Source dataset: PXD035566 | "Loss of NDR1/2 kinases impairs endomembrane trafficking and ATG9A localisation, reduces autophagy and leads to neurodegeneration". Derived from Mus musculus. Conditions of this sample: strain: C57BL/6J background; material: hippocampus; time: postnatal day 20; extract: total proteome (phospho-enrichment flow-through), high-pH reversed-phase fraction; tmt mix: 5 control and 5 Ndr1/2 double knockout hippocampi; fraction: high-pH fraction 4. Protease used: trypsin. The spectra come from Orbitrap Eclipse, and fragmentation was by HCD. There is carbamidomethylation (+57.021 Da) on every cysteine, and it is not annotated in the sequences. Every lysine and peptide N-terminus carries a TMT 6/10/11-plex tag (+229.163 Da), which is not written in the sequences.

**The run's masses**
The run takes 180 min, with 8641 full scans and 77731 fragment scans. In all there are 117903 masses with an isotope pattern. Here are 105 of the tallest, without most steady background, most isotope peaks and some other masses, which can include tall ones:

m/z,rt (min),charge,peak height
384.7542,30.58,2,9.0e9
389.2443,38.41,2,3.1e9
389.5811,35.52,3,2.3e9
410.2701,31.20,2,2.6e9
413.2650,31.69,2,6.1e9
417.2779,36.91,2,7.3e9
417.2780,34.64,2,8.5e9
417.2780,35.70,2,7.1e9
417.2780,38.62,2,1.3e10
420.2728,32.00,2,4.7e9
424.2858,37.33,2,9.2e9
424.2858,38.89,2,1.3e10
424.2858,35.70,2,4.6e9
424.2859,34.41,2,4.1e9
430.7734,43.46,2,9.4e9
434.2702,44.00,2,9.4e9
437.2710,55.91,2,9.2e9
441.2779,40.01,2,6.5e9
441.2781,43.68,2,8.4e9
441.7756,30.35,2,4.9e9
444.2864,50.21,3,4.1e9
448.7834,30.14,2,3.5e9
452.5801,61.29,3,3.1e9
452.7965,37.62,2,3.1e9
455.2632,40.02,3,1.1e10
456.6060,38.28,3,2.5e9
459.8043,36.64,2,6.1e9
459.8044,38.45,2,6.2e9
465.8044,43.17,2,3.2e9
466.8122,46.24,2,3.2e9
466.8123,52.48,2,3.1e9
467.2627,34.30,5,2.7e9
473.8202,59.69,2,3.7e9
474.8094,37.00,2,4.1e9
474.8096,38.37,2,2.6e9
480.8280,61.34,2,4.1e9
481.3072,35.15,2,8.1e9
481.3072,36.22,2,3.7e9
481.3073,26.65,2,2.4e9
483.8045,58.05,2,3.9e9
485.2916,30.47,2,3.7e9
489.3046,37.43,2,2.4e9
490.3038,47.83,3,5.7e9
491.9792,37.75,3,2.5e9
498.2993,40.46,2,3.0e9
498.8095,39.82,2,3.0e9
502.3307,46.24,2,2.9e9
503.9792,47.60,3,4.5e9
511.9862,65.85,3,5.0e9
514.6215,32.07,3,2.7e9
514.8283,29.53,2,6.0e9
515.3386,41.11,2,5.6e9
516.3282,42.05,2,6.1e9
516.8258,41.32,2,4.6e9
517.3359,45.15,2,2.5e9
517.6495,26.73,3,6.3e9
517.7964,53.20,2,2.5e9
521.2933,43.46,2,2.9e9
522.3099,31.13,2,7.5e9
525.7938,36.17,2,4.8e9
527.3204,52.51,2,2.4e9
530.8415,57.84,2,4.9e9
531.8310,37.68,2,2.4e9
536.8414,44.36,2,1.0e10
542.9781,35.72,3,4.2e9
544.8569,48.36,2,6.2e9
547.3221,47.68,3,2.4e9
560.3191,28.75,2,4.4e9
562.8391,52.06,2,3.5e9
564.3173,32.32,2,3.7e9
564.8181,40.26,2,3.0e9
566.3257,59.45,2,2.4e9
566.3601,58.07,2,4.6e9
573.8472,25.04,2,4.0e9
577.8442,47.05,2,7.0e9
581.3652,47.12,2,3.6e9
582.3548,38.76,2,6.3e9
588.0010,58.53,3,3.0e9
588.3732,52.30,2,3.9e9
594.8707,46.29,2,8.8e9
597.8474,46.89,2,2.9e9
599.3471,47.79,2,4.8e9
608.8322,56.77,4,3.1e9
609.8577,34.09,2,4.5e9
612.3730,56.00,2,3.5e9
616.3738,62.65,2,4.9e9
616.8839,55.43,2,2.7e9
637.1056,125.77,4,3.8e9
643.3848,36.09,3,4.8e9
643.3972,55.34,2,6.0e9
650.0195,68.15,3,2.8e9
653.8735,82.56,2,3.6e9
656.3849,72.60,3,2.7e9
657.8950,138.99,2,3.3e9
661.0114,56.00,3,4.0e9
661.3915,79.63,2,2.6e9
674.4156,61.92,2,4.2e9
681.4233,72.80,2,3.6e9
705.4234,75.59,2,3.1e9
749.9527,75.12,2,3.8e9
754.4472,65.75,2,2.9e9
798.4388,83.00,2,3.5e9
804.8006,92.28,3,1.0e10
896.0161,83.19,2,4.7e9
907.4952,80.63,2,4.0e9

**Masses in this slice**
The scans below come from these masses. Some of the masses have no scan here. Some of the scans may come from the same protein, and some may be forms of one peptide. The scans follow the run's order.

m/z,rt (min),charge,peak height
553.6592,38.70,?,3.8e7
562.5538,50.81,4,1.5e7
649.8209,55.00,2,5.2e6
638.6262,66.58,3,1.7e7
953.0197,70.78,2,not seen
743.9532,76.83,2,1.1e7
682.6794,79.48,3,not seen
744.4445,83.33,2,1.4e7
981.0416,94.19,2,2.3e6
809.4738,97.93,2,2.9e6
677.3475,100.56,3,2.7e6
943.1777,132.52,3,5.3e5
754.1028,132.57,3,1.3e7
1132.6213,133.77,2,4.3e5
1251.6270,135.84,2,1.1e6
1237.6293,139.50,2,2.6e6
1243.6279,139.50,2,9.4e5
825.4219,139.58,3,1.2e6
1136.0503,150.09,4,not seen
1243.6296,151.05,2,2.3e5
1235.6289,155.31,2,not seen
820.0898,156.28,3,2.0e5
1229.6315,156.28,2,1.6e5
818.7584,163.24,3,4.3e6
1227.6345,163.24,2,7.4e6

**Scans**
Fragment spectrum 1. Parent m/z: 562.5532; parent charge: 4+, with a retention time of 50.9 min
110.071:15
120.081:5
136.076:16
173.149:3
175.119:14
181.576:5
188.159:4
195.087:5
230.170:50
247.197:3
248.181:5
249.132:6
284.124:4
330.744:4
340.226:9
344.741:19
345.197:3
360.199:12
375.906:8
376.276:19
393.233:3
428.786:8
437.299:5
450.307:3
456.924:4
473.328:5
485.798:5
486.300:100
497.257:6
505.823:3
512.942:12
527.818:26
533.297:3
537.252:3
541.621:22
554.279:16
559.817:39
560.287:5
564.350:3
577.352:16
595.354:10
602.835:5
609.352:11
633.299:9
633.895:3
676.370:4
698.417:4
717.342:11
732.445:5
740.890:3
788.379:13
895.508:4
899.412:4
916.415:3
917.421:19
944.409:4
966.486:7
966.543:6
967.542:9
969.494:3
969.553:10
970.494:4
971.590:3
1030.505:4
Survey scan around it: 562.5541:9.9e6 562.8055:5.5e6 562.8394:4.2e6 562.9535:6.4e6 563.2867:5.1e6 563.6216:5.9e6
Fragment annotation: y1 +R = 175.119, y3 +GQ = 360.199, y4 +H = 497.257, y4++ = 249.132, y5 +G = 554.279, y6 +Y = 717.342, y7 +A = 788.379, y8 +E = 917.421, y9 +I = 1030.505, b2++ +TK = 344.741, b4++ +PA = 428.786, b5 +D = 971.590, b5++ = 486.300, b6++ +M[+15.9949] = 559.817, b7++ +V = 609.352, y5-NH3 = 537.252, y8-H2O = 899.412, int GH = 195.087, int PAD = 284.124, imm(H) = 110.071, imm(Y) = 136.076, whole tag = 230.170
Candidates, best first: {"TKPADM[+15.9949]VIEAYGHGQR": 0.99}
From: Pyridoxal phosphate homeostasis protein (Plpbp, Q9Z2Y8)

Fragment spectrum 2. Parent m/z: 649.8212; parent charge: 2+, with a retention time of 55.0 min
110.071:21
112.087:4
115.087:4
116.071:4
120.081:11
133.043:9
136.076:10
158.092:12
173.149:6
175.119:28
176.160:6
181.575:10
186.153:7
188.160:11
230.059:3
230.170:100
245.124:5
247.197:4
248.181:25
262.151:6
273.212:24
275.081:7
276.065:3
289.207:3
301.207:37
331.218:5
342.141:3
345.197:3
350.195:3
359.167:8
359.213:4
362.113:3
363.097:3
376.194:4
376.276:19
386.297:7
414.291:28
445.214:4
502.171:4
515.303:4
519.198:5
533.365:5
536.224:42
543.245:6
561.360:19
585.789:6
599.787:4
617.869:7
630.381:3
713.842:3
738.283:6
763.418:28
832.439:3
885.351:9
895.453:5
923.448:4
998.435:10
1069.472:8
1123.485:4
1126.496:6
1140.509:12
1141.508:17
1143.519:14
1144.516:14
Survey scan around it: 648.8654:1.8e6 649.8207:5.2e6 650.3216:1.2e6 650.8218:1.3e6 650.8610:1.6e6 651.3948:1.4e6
Fragment annotation: y1 +R = 175.119, y2 +S = 262.151, y3 +N = 376.194, y4 +C = 536.224, y6 +SD = 738.283, y7 +F = 885.351, y8 +L = 998.435, b1 +A = 301.207, b2 +L = 414.291, b3 +F = 561.360, b5 +SD = 763.418, b6 +C = 923.448, y1-NH3 = 158.092, y2-NH3 = 245.124, y3-NH3 = 359.167, y4-NH3 = 519.198, b4-H2O = 630.381, a1 = 273.212, a2 = 386.297, a3 = 533.365, a6 = 895.453, int CN = 275.081, int DC = 276.065, int CNS = 362.113, int SDC = 363.097, imm(R-NH3) = 112.087, imm(F) = 120.081, imm(C(cam)) = 133.043, whole tag = 230.170
Candidates, best first: {"ALFSDCNSR": 0.99}
From: Solute carrier organic anion transporter family member 1C1 (Slco1c1, Q9ERB5)

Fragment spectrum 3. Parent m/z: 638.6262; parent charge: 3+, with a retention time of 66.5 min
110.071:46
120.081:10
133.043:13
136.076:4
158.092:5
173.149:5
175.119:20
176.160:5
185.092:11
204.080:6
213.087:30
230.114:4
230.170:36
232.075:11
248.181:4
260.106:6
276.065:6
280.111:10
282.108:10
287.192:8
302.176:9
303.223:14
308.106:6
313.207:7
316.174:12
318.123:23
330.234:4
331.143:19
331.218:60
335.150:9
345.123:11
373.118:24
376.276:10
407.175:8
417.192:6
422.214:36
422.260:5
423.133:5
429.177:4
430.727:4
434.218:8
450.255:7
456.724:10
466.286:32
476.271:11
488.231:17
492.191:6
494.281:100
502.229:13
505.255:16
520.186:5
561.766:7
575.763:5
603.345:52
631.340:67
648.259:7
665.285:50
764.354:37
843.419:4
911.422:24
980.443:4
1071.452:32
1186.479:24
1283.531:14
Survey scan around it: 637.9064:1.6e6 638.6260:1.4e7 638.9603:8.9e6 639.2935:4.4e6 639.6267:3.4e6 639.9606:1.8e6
Fragment annotation: y1 +R = 175.119, y2 +C = 335.150, y3 +V = 434.218, y4 +A = 505.255, y5 +C = 665.285, y6 +V = 764.354, y7 +F = 911.422, y8 +C = 1071.452, y9 +D = 1186.479, y10 +P = 1283.531, b1 +T = 331.218, b2 +Y = 494.281, b3 +H = 631.340, b3++ = 316.174, b5 +PD = 843.419, b5++ = 422.214, b6++ +C = 502.229, b7++ +F = 575.763, y1-NH3 = 158.092, y2-NH3 = 318.123, y3-NH3 = 417.192, y4-NH3 = 488.231, y5-NH3 = 648.259, b2-H2O = 476.271, a1 = 303.223, a2 = 466.286, a3 = 603.345, int PD-CO = 185.092, int CA-CO = 204.080, int PD = 213.087, int CA = 232.075, int VC = 260.106, int DC = 276.065, int CF-CO = 280.111, int CF = 308.106, int VCA = 331.143, int PDC = 373.118, int CFV = 407.175, int DCF = 423.133, int PDCF = 520.186, imm(H) = 110.071, imm(F) = 120.081, imm(C(cam)) = 133.043, imm(Y) = 136.076, whole tag = 230.170
Candidates, best first: {"TYHPDCFVCAVCR": 0.99}
From: Actin-binding LIM protein 2 (Ablim2, Q8BL65)

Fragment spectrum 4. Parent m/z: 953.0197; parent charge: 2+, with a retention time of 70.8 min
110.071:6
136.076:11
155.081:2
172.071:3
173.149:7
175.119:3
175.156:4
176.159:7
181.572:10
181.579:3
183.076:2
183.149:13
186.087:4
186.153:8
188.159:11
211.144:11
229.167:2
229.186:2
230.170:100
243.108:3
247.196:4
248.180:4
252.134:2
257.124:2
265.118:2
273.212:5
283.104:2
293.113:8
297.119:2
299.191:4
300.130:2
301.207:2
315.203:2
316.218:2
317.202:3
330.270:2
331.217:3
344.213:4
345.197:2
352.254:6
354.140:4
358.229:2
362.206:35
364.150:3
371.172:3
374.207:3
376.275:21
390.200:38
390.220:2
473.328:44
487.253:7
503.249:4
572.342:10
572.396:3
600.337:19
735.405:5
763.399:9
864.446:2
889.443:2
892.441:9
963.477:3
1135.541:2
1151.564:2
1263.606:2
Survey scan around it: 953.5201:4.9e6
Fragment annotation: y1 +K = 376.275, y2 +P = 473.328, y3 +V = 572.396, b1 +C = 390.200, b2 +P = 487.253, b3 +L = 600.337, b4 +Y = 763.399, b5 +E = 892.441, b6 +A = 963.477, a1 = 362.206, a3 = 572.342, a4 = 735.405, a5 = 864.446, int NG = 172.071, int PL-CO = 183.149, int AN = 186.087, int PL = 211.144, int ANG = 243.108, int GQA = 257.124, int YE-CO = 265.118, int YE = 293.113, int NGQ = 300.130, int YEA = 364.150, int PLY = 374.207, int PLYE = 503.249, imm(Y) = 136.076, whole tag = 230.170
Candidates, best first: {"CPLYEANGQAVPK": 0.99}
From: Lysine-specific histone demethylase 1A (Kdm1a, Q6ZQ88)

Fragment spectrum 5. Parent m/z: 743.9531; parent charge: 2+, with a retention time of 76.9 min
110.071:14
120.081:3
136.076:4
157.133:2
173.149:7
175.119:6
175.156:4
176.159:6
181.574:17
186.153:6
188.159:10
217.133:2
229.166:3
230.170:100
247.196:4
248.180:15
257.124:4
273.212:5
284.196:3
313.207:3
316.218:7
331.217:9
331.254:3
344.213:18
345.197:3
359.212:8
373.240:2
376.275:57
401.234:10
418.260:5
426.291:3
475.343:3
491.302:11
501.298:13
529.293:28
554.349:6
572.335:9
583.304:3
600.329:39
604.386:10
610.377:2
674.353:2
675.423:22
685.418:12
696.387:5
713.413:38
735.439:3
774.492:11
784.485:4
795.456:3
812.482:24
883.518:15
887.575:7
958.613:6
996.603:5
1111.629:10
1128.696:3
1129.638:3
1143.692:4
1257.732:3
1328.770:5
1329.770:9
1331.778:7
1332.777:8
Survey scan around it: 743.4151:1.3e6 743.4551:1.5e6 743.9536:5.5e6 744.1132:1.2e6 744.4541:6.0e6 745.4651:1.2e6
Fragment annotation: y1 +K = 376.275, y2 +D = 491.302, y3 +L = 604.386, y4 +A = 675.423, y5 +V = 774.492, y6 +L = 887.575, y7 +A = 958.613, y9 +GQ = 1143.692, b1 +N = 344.213, b2 +G = 401.234, b3 +Q = 529.293, b4 +A = 600.329, b5 +L = 713.413, b6 +V = 812.482, b7 +A = 883.518, b8 +L = 996.603, b9 +D = 1111.629, b4-NH3 = 583.304, b5-NH3 = 696.387, b6-NH3 = 795.456, a1 = 316.218, a2 = 373.240, a3 = 501.298, a4 = 572.335, a5 = 685.418, a6 = 784.485, precursor-NH3++ = 735.439, int GQA = 257.124, int ALV = 284.196, whole tag = 230.170
Candidates, best first: {"NGQALVALDK": 0.99}
From: Actin-binding LIM protein 2 (Ablim2, Q8BL65)

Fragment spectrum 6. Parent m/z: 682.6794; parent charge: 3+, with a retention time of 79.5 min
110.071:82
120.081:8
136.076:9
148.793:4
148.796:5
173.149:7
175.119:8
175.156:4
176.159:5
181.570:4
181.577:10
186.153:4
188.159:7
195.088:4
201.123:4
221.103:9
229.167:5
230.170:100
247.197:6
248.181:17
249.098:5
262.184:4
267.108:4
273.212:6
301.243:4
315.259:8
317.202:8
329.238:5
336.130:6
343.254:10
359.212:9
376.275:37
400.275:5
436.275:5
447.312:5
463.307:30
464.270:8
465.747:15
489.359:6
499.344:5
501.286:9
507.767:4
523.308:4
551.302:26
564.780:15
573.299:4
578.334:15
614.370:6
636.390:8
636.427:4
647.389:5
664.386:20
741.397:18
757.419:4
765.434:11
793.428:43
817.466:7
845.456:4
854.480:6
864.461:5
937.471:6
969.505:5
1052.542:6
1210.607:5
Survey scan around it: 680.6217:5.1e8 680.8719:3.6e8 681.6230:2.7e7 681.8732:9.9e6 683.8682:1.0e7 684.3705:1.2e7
Fragment annotation: y1 +K = 376.275, y2 +S = 463.307, y3 +D = 578.334, y4 +Y = 741.397, y5 +I = 854.480, y6 +D = 969.505, b1 +S = 317.202, b2 +F = 464.270, b3 +S = 551.302, b4 +L = 664.386, b5 +E = 793.428, b6++ +H = 465.747, y7-CH4SO = 1052.542, a2 = 436.275, a3 = 523.308, a4 = 636.390, a5 = 765.434, int SL = 201.123, int EH-H2O = 249.098, int EH = 267.108, imm(H) = 110.071, imm(F) = 120.081, imm(Y) = 136.076, whole tag = 230.170
Candidates, best first: {"SFSLEHM[+15.9949]DIYDSK": 0.99}
From: Ectonucleotide pyrophosphatase/phosphodiesterase family member 5 (Enpp5, Q9EQG7)

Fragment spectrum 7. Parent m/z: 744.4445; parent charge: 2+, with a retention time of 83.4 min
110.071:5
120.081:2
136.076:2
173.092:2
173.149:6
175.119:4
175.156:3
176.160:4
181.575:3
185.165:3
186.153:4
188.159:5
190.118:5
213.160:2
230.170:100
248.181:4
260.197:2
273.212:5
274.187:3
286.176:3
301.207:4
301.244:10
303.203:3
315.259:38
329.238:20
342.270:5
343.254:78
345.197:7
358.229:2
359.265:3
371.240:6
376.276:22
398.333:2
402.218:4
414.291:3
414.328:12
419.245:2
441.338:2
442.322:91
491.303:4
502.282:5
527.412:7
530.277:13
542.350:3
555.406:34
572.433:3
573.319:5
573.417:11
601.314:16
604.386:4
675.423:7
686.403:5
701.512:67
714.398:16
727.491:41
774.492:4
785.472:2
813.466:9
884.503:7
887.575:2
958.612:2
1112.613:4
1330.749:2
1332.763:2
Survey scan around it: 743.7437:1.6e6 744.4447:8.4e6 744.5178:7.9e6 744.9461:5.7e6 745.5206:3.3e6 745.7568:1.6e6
Relative to scan 5, this peptide measures about 0.98 Da heavier. Shared peaks include that scan's y1, y2, y3, y4, y5, y6 and y7. Moved by the same mass: scan 5's b1 to 345.197, b2 to 402.218, b3 to 530.277, b4 to 601.314, b5 to 714.398.
Fragment annotation: y1 +K = 376.276, y2 +D = 491.303, y3 +L = 604.386, y4 +A = 675.423, y5 +V = 774.492, y6 +L = 887.575, y7 +A = 958.612, b1 +N[+0.9840] = 345.197, b2 +G = 402.218, b3 +Q = 530.277, b4 +A = 601.314, b5 +L = 714.398, b6 +V = 813.466, b7 +A = 884.503, b9 +LD = 1112.613, a3 = 502.282, a4 = 573.319, a5 = 686.403, a6 = 785.472, whole tag = 230.170
Candidates, best first: {"N[+0.9840]GQALVALDK": 0.99}
From: Actin-binding LIM protein 2 (Ablim2, Q8BL65)

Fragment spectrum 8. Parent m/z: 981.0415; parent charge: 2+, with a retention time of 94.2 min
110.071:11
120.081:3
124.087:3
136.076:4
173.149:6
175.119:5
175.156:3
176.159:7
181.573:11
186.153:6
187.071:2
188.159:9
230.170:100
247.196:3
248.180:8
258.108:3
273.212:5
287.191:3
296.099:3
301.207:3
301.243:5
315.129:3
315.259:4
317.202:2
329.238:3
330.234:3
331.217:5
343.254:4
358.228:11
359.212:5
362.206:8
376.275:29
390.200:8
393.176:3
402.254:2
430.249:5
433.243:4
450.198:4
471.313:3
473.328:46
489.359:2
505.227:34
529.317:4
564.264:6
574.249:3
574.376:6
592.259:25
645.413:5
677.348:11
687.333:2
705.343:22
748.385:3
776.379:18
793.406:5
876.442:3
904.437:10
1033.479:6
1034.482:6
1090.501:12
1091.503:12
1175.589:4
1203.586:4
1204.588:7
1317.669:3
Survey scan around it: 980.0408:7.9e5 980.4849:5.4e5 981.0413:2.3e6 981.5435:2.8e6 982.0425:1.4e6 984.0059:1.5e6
Fragment annotation: y1 +K = 376.275, y2 +P = 473.328, y3 +T = 574.376, y4 +A = 645.413, b1 +C = 390.200, b2 +D = 505.227, b3 +S = 592.259, b4 +L = 705.343, b5 +A = 776.379, b6 +Q = 904.437, b7 +E = 1033.479, b8 +G = 1090.501, b9 +L = 1203.586, b3-H2O = 574.249, b4-H2O = 687.333, a1 = 362.206, a3 = 564.264, a4 = 677.348, a5 = 748.385, a6 = 876.442, a9 = 1175.589, int EG = 187.071, int QE = 258.108, int QEG = 315.129, whole tag = 230.170, b7 isotope = 1034.482, b8 isotope = 1091.503
Candidates, best first: {"CDSLAQEGLLATPK": 0.99}
From: Chromosome alignment-maintaining phosphoprotein 1 (Champ1, Q8K327)

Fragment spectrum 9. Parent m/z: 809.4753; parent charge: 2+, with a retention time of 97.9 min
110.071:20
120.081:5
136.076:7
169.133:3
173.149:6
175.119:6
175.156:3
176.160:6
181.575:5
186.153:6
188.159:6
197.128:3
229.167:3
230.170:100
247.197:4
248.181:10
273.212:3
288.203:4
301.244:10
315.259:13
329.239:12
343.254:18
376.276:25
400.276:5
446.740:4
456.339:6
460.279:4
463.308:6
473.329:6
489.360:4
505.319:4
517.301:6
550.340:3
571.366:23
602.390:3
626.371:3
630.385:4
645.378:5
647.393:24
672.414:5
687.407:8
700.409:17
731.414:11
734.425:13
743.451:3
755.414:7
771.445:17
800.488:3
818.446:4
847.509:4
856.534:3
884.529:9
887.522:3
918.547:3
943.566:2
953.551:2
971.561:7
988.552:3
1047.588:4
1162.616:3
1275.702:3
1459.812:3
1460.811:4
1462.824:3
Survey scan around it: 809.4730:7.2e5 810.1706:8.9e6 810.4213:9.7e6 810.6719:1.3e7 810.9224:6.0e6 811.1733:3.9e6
Fragment annotation: y1 +K = 376.276, y2 +S = 463.308, y3 +S = 550.340, y4 +P = 647.393, y5 +S = 734.425, y6 +L = 847.509, y7 +A = 918.547, y8 +E = 1047.588, y9 +D = 1162.616, y10 +L = 1275.702, b1 +L = 343.254, b2 +L = 456.339, b3 +D = 571.366, b4 +E = 700.409, b5 +A = 771.445, b6 +L = 884.529, b7 +S = 971.561, b7-H2O = 953.551, a1 = 315.259, a4 = 672.414, a5 = 743.451, a6 = 856.534, a7 = 943.566, whole tag = 230.170
Candidates, best first: {"LLDEALSPSSK": 0.99}
From: Chromosome alignment-maintaining phosphoprotein 1 (Champ1, Q8K327)

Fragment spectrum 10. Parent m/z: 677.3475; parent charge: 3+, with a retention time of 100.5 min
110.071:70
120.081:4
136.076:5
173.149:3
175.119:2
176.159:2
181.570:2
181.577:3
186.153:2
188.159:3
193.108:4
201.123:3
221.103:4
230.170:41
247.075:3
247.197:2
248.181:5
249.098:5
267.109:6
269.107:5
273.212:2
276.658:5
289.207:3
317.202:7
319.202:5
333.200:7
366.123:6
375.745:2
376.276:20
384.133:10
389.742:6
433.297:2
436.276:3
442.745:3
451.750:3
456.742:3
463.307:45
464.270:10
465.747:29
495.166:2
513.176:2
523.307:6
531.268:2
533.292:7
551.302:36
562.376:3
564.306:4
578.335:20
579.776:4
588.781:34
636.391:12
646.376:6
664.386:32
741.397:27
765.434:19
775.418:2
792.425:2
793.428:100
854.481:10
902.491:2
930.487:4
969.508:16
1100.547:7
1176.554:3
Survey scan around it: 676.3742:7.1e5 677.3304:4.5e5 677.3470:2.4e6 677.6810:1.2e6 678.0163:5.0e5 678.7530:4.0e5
Against scan 6, the neutral mass is about 16.00 Da lighter. Shared peaks include that scan's b5, b6++, y1, y2, y3, y4, y5 and y6.
Fragment annotation: y1 +K = 376.276, y2 +S = 463.307, y3 +D = 578.335, y4 +Y = 741.397, y5 +I = 854.481, y6 +D = 969.508, y7 +M = 1100.547, b1 +S = 317.202, b2 +F = 464.270, b3 +S = 551.302, b4 +L = 664.386, b5 +E = 793.428, b6 +H = 930.487, b6++ = 465.747, b7++ +M = 531.268, b8 +D = 1176.554, b8++ = 588.781, b3-H2O = 533.292, b4-H2O = 646.376, b5-H2O = 775.418, b6-H2O++ = 456.742, b8-H2O++ = 579.776, a1 = 289.207, a2 = 436.276, a3 = 523.307, a4 = 636.391, a5 = 765.434, a6 = 902.491, int SL = 201.123, int MD = 247.075, int EH-H2O = 249.098, int EH = 267.109, int HM = 269.107, int HMD = 384.133, int EHMD = 513.176, imm(H) = 110.071, imm(F) = 120.081, imm(Y) = 136.076, whole tag = 230.170
Candidates, best first: {"SFSLEHMDIYDSK": 0.99}
From: Ectonucleotide pyrophosphatase/phosphodiesterase family member 5 (Enpp5, Q9EQG7)

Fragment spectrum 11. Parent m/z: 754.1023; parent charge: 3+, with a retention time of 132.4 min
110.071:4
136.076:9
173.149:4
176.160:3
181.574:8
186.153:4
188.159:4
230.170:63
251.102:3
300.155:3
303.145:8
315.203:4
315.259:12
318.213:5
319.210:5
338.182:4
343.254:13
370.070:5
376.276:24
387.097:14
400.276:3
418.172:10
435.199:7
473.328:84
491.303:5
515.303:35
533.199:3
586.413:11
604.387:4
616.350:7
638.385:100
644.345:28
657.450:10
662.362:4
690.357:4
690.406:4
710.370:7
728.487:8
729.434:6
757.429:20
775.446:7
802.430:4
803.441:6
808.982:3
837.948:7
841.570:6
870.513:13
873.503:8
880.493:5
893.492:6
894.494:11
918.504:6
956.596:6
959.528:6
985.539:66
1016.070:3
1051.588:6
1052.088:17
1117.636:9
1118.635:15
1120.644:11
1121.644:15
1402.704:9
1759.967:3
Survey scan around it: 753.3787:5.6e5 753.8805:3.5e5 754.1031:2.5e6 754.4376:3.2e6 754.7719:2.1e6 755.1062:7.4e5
Fragment annotation: y1 +K = 376.276, y2 +P = 473.328, y3 +L = 586.413, y4 +A = 657.450, y5 +A = 728.487, y6 +L = 841.570, y7 +D = 956.596, y9++ +YR = 638.385, y12++ +ILD = 808.982, y13++ +E = 873.503, y15++ +GD = 959.528, b1 +L = 343.254, b2 +G = 400.276, b3 +D = 515.303, b4 +E = 644.345, b5 +I = 757.429, b6 +L = 870.513, b7 +D = 985.539, b10++ +YRD = 710.370, b12++ +LA = 802.430, b13++ +A = 837.948, b14++ +L = 894.494, b10-NH3 = 1402.704, a1 = 315.259, a4 = 616.350, a5 = 729.434, int DLA = 300.155, int DYR = 435.199, imm(Y) = 136.076, whole tag = 230.170
Candidates, best first: {"LGDEILDYRDLAALPK": 0.99}
From: Actin-binding LIM protein 2 (Ablim2, Q8BL65)

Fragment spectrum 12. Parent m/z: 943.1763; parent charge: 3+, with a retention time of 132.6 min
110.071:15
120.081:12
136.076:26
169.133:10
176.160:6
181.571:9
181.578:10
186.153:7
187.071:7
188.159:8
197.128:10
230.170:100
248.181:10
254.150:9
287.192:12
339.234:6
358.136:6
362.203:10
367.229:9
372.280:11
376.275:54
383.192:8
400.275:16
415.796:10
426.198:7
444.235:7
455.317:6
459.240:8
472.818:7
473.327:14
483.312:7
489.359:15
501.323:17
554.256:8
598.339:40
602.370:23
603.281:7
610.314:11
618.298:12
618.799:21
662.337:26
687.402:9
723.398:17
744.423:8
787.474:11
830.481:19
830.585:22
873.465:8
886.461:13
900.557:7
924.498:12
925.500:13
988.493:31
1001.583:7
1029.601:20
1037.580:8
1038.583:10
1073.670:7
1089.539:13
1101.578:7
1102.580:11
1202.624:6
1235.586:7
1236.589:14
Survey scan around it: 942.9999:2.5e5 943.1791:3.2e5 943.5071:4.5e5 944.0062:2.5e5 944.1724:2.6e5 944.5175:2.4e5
Fragment annotation: y1 +K = 376.275, y3 +PK = 830.585, y3++ = 415.796, y4++ +N = 472.818, y5 +E = 1073.670, b1 +G = 287.192, b2 +I = 400.275, b3 +T = 501.323, b4 +W = 687.402, b5 +G = 744.423, b6 +E = 873.465, b7 +D = 988.493, b8 +T = 1089.539, b9 +L = 1202.624, b3-H2O = 483.312, a2 = 372.280, a3 = 473.327, imm(Y) = 136.076, whole tag = 230.170
Candidates, best first: {"GITWGEDTLM[+15.9949]EYLENPKK": 0.98}
From: Cytochrome c, somatic (Cycs, P62897)
Another precursor seems to contribute: HGGELYFSDVYASLEVPEDIK, 3+, precursor 942.82. Ions: y2 = 489.359, b4 = 610.314, b5 = 723.398, y5 = 830.481, b6 = 886.461, b9 = 1235.586

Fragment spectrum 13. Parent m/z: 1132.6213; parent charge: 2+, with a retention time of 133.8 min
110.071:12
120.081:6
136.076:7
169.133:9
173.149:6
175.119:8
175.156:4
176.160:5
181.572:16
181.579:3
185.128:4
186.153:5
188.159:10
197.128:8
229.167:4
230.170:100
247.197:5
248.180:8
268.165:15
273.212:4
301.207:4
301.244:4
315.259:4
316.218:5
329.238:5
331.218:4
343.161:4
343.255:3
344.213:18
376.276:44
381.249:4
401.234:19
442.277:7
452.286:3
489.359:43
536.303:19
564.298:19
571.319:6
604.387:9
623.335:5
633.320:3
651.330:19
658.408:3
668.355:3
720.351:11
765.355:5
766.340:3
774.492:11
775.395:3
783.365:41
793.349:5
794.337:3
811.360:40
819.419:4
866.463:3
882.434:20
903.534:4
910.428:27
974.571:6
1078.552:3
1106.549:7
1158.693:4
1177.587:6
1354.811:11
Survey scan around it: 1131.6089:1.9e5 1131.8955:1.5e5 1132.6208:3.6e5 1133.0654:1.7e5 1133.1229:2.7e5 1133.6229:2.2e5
Fragment annotation: y1 +K = 376.276, y2 +I = 489.359, y3 +D = 604.387, y5 +GL = 774.492, y6 +E = 903.534, y7 +A = 974.571, y9 +AL = 1158.693, y11 +PV = 1354.811, b1 +N = 344.213, b2 +G = 401.234, b3 +Y = 564.298, b4 +S = 651.330, b5 +C = 811.360, b6 +V = 910.428, b8 +PV = 1106.549, b9 +A = 1177.587, b4-H2O = 633.320, b5-H2O = 793.349, b5-NH3 = 794.337, a1 = 316.218, a3 = 536.303, a4 = 623.335, a5 = 783.365, a6 = 882.434, a8 = 1078.552, int VP-CO = 169.133, int AL = 185.128, int VP = 197.128, int PVA = 268.165, int PVAL = 381.249, int PVALA = 452.286, imm(Y) = 136.076, whole tag = 230.170
Candidates, best first: {"NGYSCVPVALAEGLDIK": 0.99}
From: Lysine-specific histone demethylase 1A (Kdm1a, Q6ZQ88)

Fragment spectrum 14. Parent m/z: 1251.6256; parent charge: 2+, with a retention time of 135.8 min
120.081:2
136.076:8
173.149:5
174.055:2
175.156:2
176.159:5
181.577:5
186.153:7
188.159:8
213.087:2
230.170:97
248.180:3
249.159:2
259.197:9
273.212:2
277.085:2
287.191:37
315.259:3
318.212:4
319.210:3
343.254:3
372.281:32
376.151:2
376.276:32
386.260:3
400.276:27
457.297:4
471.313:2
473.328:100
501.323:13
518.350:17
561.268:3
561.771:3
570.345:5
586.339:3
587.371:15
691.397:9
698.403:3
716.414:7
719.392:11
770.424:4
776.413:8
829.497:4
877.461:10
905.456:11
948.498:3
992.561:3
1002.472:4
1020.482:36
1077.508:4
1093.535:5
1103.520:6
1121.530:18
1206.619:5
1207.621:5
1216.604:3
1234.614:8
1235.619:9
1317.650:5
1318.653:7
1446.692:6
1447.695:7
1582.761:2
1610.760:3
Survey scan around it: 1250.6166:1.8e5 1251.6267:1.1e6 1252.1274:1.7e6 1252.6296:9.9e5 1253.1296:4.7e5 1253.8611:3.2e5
Against scan 12, the neutral mass is about 325.27 Da lighter. Shared peaks include scan 12's b1, b2, b3 and y1.
Fragment annotation: y1 +K = 376.276, y2 +P = 473.328, y3 +N = 587.371, y4 +E = 716.414, y5 +L = 829.497, y6 +Y = 992.561, b1 +G = 287.191, b2 +I = 400.276, b3 +T = 501.323, b4 +W[+31.9898] = 719.392, b5 +G = 776.413, b6 +E = 905.456, b7 +D = 1020.482, b8 +T = 1121.530, b9 +L = 1234.614, y3-NH3 = 570.345, y4-H2O = 698.403, b7-H2O = 1002.472, b8-H2O = 1103.520, b9-H2O = 1216.604, b10-CH4SO = 1317.650, b11-CH4SO = 1446.692, a1 = 259.197, a2 = 372.281, a4 = 691.397, a6 = 877.461, a8 = 1093.535, a9 = 1206.619, int M[+15.9949]E = 277.085, imm(Y) = 136.076, whole tag = 230.170, a9 isotope = 1207.621, b9 isotope = 1235.619, b10-CH4SO isotope = 1318.653, b11-CH4SO isotope = 1447.695
Candidates, best first: {"GITW[+31.9898]GEDTLM[+15.9949]EYLENPK": 0.90}
From: Cytochrome c, somatic (Cycs, P62897)

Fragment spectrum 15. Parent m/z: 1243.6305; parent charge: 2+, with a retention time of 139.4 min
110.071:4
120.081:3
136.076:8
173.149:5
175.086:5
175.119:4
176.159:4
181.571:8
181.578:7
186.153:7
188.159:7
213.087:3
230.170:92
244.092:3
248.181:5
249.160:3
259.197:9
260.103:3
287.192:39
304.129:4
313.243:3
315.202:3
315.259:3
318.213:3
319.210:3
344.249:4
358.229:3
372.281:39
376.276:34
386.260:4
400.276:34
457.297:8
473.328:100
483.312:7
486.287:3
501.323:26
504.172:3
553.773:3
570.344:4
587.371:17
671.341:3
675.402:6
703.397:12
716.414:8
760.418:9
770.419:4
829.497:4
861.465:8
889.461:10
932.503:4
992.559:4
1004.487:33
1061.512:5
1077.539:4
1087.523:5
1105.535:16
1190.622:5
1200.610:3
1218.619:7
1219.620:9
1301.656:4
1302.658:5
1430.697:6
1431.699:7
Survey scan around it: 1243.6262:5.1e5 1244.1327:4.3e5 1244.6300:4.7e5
Relative to scan 14, this peptide measures about 15.99 Da lighter. Shared peaks include scan 14's b2, b3, y1, y2, y3, y4, y5 and y6. Shifted by that mass: scan 14's b4 to 703.397, b5 to 760.418, b6 to 889.461, b7 to 1004.487, b8 to 1105.535.
Fragment annotation: y1 +K = 376.276, y2 +P = 473.328, y3 +N = 587.371, y4 +E = 716.414, y5 +L = 829.497, y6 +Y = 992.559, b1 +G = 287.192, b2 +I = 400.276, b3 +T = 501.323, b4 +W[+15.9949] = 703.397, b5 +G = 760.418, b6 +E = 889.461, b7 +D = 1004.487, b8 +T = 1105.535, b9 +L = 1218.619, y3-NH3 = 570.344, b3-H2O = 483.312, b8-H2O = 1087.523, b9-H2O = 1200.610, b10-CH4SO = 1301.656, b11-CH4SO = 1430.697, a1 = 259.197, a2 = 372.281, a4 = 675.402, a6 = 861.465, a8 = 1077.539, a9 = 1190.622, int EN = 244.092, int W[+15.9949]G = 260.103, int TW[+15.9949] = 304.129, int W[+15.9949]GED = 504.172, imm(Y) = 136.076, whole tag = 230.170, b9 isotope = 1219.620, b10-CH4SO isotope = 1302.658, b11-CH4SO isotope = 1431.699
Candidates, best first: {"GITW[+15.9949]GEDTLM[+15.9949]EYLENPK": 0.90}
From: Cytochrome c, somatic (Cycs, P62897)

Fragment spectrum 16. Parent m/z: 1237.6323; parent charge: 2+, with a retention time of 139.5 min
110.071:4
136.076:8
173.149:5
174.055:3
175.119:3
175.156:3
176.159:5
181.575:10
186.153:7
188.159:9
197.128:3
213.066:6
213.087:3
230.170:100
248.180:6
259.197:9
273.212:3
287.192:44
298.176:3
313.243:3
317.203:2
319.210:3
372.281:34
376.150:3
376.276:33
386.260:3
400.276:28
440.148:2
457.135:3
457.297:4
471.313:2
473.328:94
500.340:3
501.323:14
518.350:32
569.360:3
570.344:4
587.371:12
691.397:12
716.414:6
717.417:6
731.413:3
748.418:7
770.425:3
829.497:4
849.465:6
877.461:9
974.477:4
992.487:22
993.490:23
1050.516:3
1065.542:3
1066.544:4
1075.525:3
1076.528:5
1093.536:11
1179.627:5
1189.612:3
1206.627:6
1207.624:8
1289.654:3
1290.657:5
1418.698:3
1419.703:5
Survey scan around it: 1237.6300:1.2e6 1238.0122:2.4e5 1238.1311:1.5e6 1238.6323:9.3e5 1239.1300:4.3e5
Compared with scan 15, the neutral mass is about 12.00 Da lighter. Shared peaks include scan 15's b1, b2, b3, y1, y2, y3, y4 and y5. Moved by the same mass: that scan's b4 to 691.397, b5 to 748.418, b6 to 877.461, b7 to 992.487, b8 to 1093.536.
Fragment annotation: y1 +K = 376.276, y2 +P = 473.328, y3 +N = 587.371, y4 +E = 716.414, y5 +L = 829.497, b1 +G = 287.192, b2 +I = 400.276, b3 +T = 501.323, b4 +W[+3.9949] = 691.397, b5 +G = 748.418, b6 +E = 877.461, b7 +D = 992.487, b8 +T = 1093.536, b9 +L = 1206.627, y3-H2O = 569.360, y3-NH3 = 570.344, b7-H2O = 974.477, b8-H2O = 1075.525, b10-CH4SO = 1289.654, b11-CH4SO = 1418.698, a1 = 259.197, a2 = 372.281, a6 = 849.465, a8 = 1065.542, int M[+15.9949]EY = 440.148, imm(Y) = 136.076, whole tag = 230.170, b7 isotope = 993.490, a8 isotope = 1066.544, b8-H2O isotope = 1076.528, b9 isotope = 1207.624, b11-CH4SO isotope = 1419.703
Candidates, best first: {"GITW[+3.9949]GEDTLM[+15.9949]EYLENPK": 0.90}
From: Cytochrome c, somatic (Cycs, P62897)

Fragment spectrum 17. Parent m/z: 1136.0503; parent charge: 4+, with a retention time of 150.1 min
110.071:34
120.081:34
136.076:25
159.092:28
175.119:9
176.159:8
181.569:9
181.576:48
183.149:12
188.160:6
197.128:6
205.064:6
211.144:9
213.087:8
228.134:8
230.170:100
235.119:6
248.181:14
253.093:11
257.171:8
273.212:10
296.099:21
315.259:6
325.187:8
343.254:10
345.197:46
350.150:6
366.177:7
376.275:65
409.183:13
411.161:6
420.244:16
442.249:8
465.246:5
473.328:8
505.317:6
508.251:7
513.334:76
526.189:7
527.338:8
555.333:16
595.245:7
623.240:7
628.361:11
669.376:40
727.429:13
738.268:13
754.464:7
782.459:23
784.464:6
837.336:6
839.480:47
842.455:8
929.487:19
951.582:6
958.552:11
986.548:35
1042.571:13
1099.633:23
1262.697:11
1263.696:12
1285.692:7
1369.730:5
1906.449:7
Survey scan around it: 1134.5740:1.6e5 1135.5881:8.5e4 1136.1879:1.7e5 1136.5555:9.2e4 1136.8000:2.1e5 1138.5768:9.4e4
Fragment annotation: y1 +K = 376.275, y2 +H = 513.334, y2++ = 257.171, y3 +D = 628.361, y4 +V = 727.429, y5 +D = 842.455, y6 +S = 929.487, y6++ = 465.246, y7 +I = 1042.571, y10 +GSV = 1285.692, b1 +D = 345.197, b2 +P = 442.249, b3 +I = 555.333, b4 +N = 669.376, b5 +L = 782.459, b6 +G = 839.480, b7 +F = 986.548, b8 +L = 1099.633, b9 +Y = 1262.697, a3 = 527.338, a5 = 754.464, a7 = 958.552, int PI-CO = 183.149, int M[+15.9949]G = 205.064, int PI = 211.144, int PD = 213.087, int IN = 228.134, int HD = 253.093, int PIN = 325.187, int YW = 350.150, int GHDV = 409.183, int DTGH = 411.161, int PDDTGH = 623.240, imm(H) = 110.071, imm(F) = 120.081, imm(Y) = 136.076, imm(W) = 159.092, whole tag = 230.170, b9 isotope = 1263.696
Candidates, best first: {"DPINLGFLYWEEPDDTGHDVGPDSPLM[+15.9949]GSVISDVDHK": 0.90}
From: Ectonucleotide pyrophosphatase/phosphodiesterase family member 5 (Enpp5, Q9EQG7)

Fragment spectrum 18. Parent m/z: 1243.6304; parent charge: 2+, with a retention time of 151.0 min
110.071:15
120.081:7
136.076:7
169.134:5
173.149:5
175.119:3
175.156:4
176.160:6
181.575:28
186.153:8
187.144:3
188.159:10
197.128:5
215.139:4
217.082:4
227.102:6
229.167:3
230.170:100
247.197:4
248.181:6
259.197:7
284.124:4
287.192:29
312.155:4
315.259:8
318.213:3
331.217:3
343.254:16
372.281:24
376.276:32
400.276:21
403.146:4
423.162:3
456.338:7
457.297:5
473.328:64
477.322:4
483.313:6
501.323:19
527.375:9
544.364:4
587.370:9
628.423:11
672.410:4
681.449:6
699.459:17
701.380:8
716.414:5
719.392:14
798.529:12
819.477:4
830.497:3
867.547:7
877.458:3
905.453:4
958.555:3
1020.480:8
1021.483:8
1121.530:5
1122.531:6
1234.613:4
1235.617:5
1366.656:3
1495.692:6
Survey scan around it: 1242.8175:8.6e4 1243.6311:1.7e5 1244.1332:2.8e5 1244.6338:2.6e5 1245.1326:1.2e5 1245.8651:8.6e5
Relative to scan 14, this peptide measures about 15.99 Da lighter. Shared peaks include scan 14's b6, b7, b8, b9, y1, y2, y3 and y4.
Fragment annotation: y1 +K = 376.276, y2 +P = 473.328, y3 +N = 587.370, y4 +E = 716.414, b1 +G = 287.192, b2 +I = 400.276, b3 +T = 501.323, b4 +W[+31.9898] = 719.392, b6 +GE = 905.453, b7 +D = 1020.480, b8 +T = 1121.530, b9 +L = 1234.613, y8-NH3 = 1235.617, b3-H2O = 483.313, b4-H2O = 701.380, a1 = 259.197, a2 = 372.281, a6 = 877.458, int IT-CO = 187.144, int IT-H2O = 197.128, int IT = 215.139, int DT = 217.082, int GEDT = 403.146, imm(Y) = 136.076, whole tag = 230.170, b7 isotope = 1021.483, b8 isotope = 1122.531
Candidates, best first: {"GITW[+31.9898]GEDTLMEYLENPK": 0.90}
From: Cytochrome c, somatic (Cycs, P62897)

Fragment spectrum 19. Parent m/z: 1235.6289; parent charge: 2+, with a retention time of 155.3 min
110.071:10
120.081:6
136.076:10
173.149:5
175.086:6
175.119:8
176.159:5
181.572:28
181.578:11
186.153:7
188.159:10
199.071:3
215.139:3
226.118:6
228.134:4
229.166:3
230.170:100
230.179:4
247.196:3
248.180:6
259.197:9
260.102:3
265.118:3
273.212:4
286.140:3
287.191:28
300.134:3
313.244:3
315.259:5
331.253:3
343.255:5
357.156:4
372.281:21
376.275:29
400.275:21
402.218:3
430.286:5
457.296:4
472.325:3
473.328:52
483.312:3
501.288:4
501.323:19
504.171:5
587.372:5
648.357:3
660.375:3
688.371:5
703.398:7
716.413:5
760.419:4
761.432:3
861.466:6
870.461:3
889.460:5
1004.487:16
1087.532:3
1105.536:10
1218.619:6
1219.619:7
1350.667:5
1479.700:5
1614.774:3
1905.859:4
Against scan 15, this peptide measures about 16.00 Da lighter. Shared peaks include that scan's b6, b7, b8, b9, y1, y2, y3 and y4.
Fragment annotation: y1 +K = 376.275, y2 +P = 473.328, y3 +N = 587.372, y4 +E = 716.413, b1 +G = 287.191, b2 +I = 400.275, b3 +T = 501.323, b4 +W[+15.9949] = 703.398, b5 +G = 760.419, b6 +E = 889.460, b7 +D = 1004.487, b8 +T = 1105.536, b9 +L = 1218.619, b3-H2O = 483.312, b8-H2O = 1087.532, a1 = 259.197, a2 = 372.281, a6 = 861.466, int IT = 215.139, int W[+15.9949]G = 260.102, int W[+15.9949]GED = 504.171, imm(Y) = 136.076, whole tag = 230.170, b9 isotope = 1219.619
Candidates, best first: {"GITW[+15.9949]GEDTLMEYLENPK": 0.90}
From: Cytochrome c, somatic (Cycs, P62897)

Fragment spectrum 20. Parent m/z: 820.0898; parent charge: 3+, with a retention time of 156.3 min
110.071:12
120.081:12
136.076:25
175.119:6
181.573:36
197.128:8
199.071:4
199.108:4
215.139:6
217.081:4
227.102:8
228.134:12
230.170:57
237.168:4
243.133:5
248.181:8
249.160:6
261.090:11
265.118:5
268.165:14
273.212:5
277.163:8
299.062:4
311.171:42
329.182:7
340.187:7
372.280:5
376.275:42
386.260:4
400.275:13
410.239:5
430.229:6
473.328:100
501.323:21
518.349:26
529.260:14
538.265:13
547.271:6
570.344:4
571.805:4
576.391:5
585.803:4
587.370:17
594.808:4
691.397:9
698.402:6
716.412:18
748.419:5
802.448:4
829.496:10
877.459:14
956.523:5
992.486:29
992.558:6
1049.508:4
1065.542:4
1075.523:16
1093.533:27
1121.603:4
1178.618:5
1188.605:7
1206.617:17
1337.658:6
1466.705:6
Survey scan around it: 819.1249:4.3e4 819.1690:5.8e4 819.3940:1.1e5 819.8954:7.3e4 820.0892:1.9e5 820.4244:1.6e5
Compared with scan 16, this peptide measures about 16.00 Da lighter. The peaks in common include that scan's b7, b8, b9, y1, y2, y3, y4 and y5.
Fragment annotation: y1 +K = 376.275, y2 +P = 473.328, y2++ = 237.168, y3 +N = 587.370, y4 +E = 716.412, y5 +L = 829.496, y6 +Y = 992.558, y7 +E = 1121.603, b2 +GI = 400.275, b3 +T = 501.323, b4 +W[+3.9949] = 691.397, b5 +G = 748.419, b6 +E = 877.459, b7 +D = 992.486, b8 +T = 1093.533, b9 +L = 1206.617, b10 +M = 1337.658, b11 +E = 1466.705, y3-NH3 = 570.344, y4-H2O = 698.402, b8-H2O = 1075.523, b9-H2O = 1188.605, a2 = 372.280, a8 = 1065.542, a9 = 1178.618, int IT-H2O = 197.128, int DT-H2O = 199.071, int IT = 215.139, int DT = 217.081, int LE = 243.133, int ME = 261.090, imm(Y) = 136.076, whole tag = 230.170
Candidates, best first: {"GITW[+3.9949]GEDTLMEYLENPK": 0.90}
From: Cytochrome c, somatic (Cycs, P62897)

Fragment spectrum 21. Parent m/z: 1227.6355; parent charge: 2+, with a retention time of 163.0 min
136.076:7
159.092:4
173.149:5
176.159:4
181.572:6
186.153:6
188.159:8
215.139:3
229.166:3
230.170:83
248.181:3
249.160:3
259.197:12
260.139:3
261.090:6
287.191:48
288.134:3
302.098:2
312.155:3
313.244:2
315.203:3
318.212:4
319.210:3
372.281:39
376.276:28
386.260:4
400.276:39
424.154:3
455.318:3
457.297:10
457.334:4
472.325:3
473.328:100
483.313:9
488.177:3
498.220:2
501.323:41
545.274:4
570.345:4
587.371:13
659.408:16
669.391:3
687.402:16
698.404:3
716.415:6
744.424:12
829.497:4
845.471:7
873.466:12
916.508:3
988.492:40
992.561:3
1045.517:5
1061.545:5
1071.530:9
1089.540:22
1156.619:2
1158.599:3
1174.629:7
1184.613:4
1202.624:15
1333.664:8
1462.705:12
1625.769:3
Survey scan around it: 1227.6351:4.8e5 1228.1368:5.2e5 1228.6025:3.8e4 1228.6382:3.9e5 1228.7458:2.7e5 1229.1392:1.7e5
Relative to scan 20, this peptide measures about 3.99 Da lighter. The peaks in common include scan 20's b2, b3, y1, y2, y3, y4, y5 and y6. Moved by the same mass: scan 20's b4 to 687.402, b5 to 744.424, b6 to 873.466, b7 to 988.492, b8 to 1089.540.
Fragment annotation: y1 +K = 376.276, y2 +P = 473.328, y3 +N = 587.371, y4 +E = 716.415, y5 +L = 829.497, y6 +Y = 992.561, b1 +G = 287.191, b2 +I = 400.276, b3 +T = 501.323, b4 +W = 687.402, b5 +G = 744.424, b6 +E = 873.466, b7 +D = 988.492, b8 +T = 1089.540, b9 +L = 1202.624, b10 +M = 1333.664, b11 +E = 1462.705, b12 +Y = 1625.769, y2-H2O = 455.318, y3-NH3 = 570.345, y4-H2O = 698.404, b3-H2O = 483.313, b4-H2O = 669.391, b8-H2O = 1071.530, b9-H2O = 1184.613, a1 = 259.197, a2 = 372.281, a4 = 659.408, a6 = 845.471, a8 = 1061.545, a9 = 1174.629, int IT = 215.139, int TW-CO = 260.139, int ME = 261.090, int TW = 288.134, int GED = 302.098, int MEY = 424.154, int WGED = 488.177, imm(Y) = 136.076, imm(W) = 159.092, whole tag = 230.170
Candidates, best first: {"GITWGEDTLMEYLENPK": 0.99}
From: Cytochrome c, somatic (Cycs, P62897)

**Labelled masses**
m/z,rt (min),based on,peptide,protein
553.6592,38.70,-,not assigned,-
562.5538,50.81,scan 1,TKPADM[+15.9949]VIEAYGHGQR,Plpbp
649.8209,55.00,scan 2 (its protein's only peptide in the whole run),ALFSDCNSR,Slco1c1 (rests on one peptide)
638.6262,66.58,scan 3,TYHPDCFVCAVCR,Ablim2
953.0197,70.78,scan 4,CPLYEANGQAVPK,Kdm1a
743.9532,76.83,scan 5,NGQALVALDK,Ablim2
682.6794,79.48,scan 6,SFSLEHM[+15.9949]DIYDSK,Enpp5
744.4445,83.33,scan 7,N[+0.9840]GQALVALDK,Ablim2
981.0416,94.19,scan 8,CDSLAQEGLLATPK,Champ1
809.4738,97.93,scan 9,LLDEALSPSSK,Champ1
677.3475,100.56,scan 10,SFSLEHMDIYDSK,Enpp5
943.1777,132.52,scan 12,GITWGEDTLM[+15.9949]EYLENPKK,Cycs
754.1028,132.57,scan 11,LGDEILDYRDLAALPK,Ablim2
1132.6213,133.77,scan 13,NGYSCVPVALAEGLDIK,Kdm1a
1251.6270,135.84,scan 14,GITW[+31.9898]GEDTLM[+15.9949]EYLENPK,Cycs
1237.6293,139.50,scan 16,GITW[+3.9949]GEDTLM[+15.9949]EYLENPK,Cycs
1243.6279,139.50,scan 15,GITW[+15.9949]GEDTLM[+15.9949]EYLENPK,Cycs
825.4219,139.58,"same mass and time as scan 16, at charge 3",GITW[+3.9949]GEDTLM[+15.9949]EYLENPK,Cycs
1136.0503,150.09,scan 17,DPINLGFLYWEEPDDTGHDVGPDSPLM[+15.9949]GSVISDVDHK,Enpp5
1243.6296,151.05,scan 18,GITW[+31.9898]GEDTLMEYLENPK,Cycs
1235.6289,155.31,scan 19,GITW[+15.9949]GEDTLMEYLENPK,Cycs
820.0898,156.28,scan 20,GITW[+3.9949]GEDTLMEYLENPK,Cycs
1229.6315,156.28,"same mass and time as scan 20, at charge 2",GITW[+3.9949]GEDTLMEYLENPK,Cycs
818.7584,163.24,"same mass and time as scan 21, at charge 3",GITWGEDTLMEYLENPK,Cycs
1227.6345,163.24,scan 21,GITWGEDTLMEYLENPK,Cycs

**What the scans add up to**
- Scans 3, 5, 7 and 11: 3 peptides of Actin-binding LIM protein 2 (Ablim2, Q8BL65). These scans cover residues 101-113, 162-171 and 303-318 of its 612 residues.
- Scans 4 and 13: 2 peptides of Lysine-specific histone demethylase 1A (Kdm1a, Q6ZQ88). These scans cover residues 361-373 and 570-586 of its 853 residues.
- Scans 6, 10 and 17: 2 peptides of Ectonucleotide pyrophosphatase/phosphodiesterase family member 5 (Enpp5, Q9EQG7). These scans cover residues 103-115 and 178-214 of its 477 residues.
- Scans 8 and 9: 2 peptides of Chromosome alignment-maintaining phosphoprotein 1 (Champ1, Q8K327). These scans cover residues 582-595 and 597-607 of its 802 residues.
- Scans 12, 14, 15, 16, 18, 19, 20 and 21: 2 peptides of Cytochrome c, somatic (Cycs, P62897). These scans cover residues 57-74 of its 105 residues.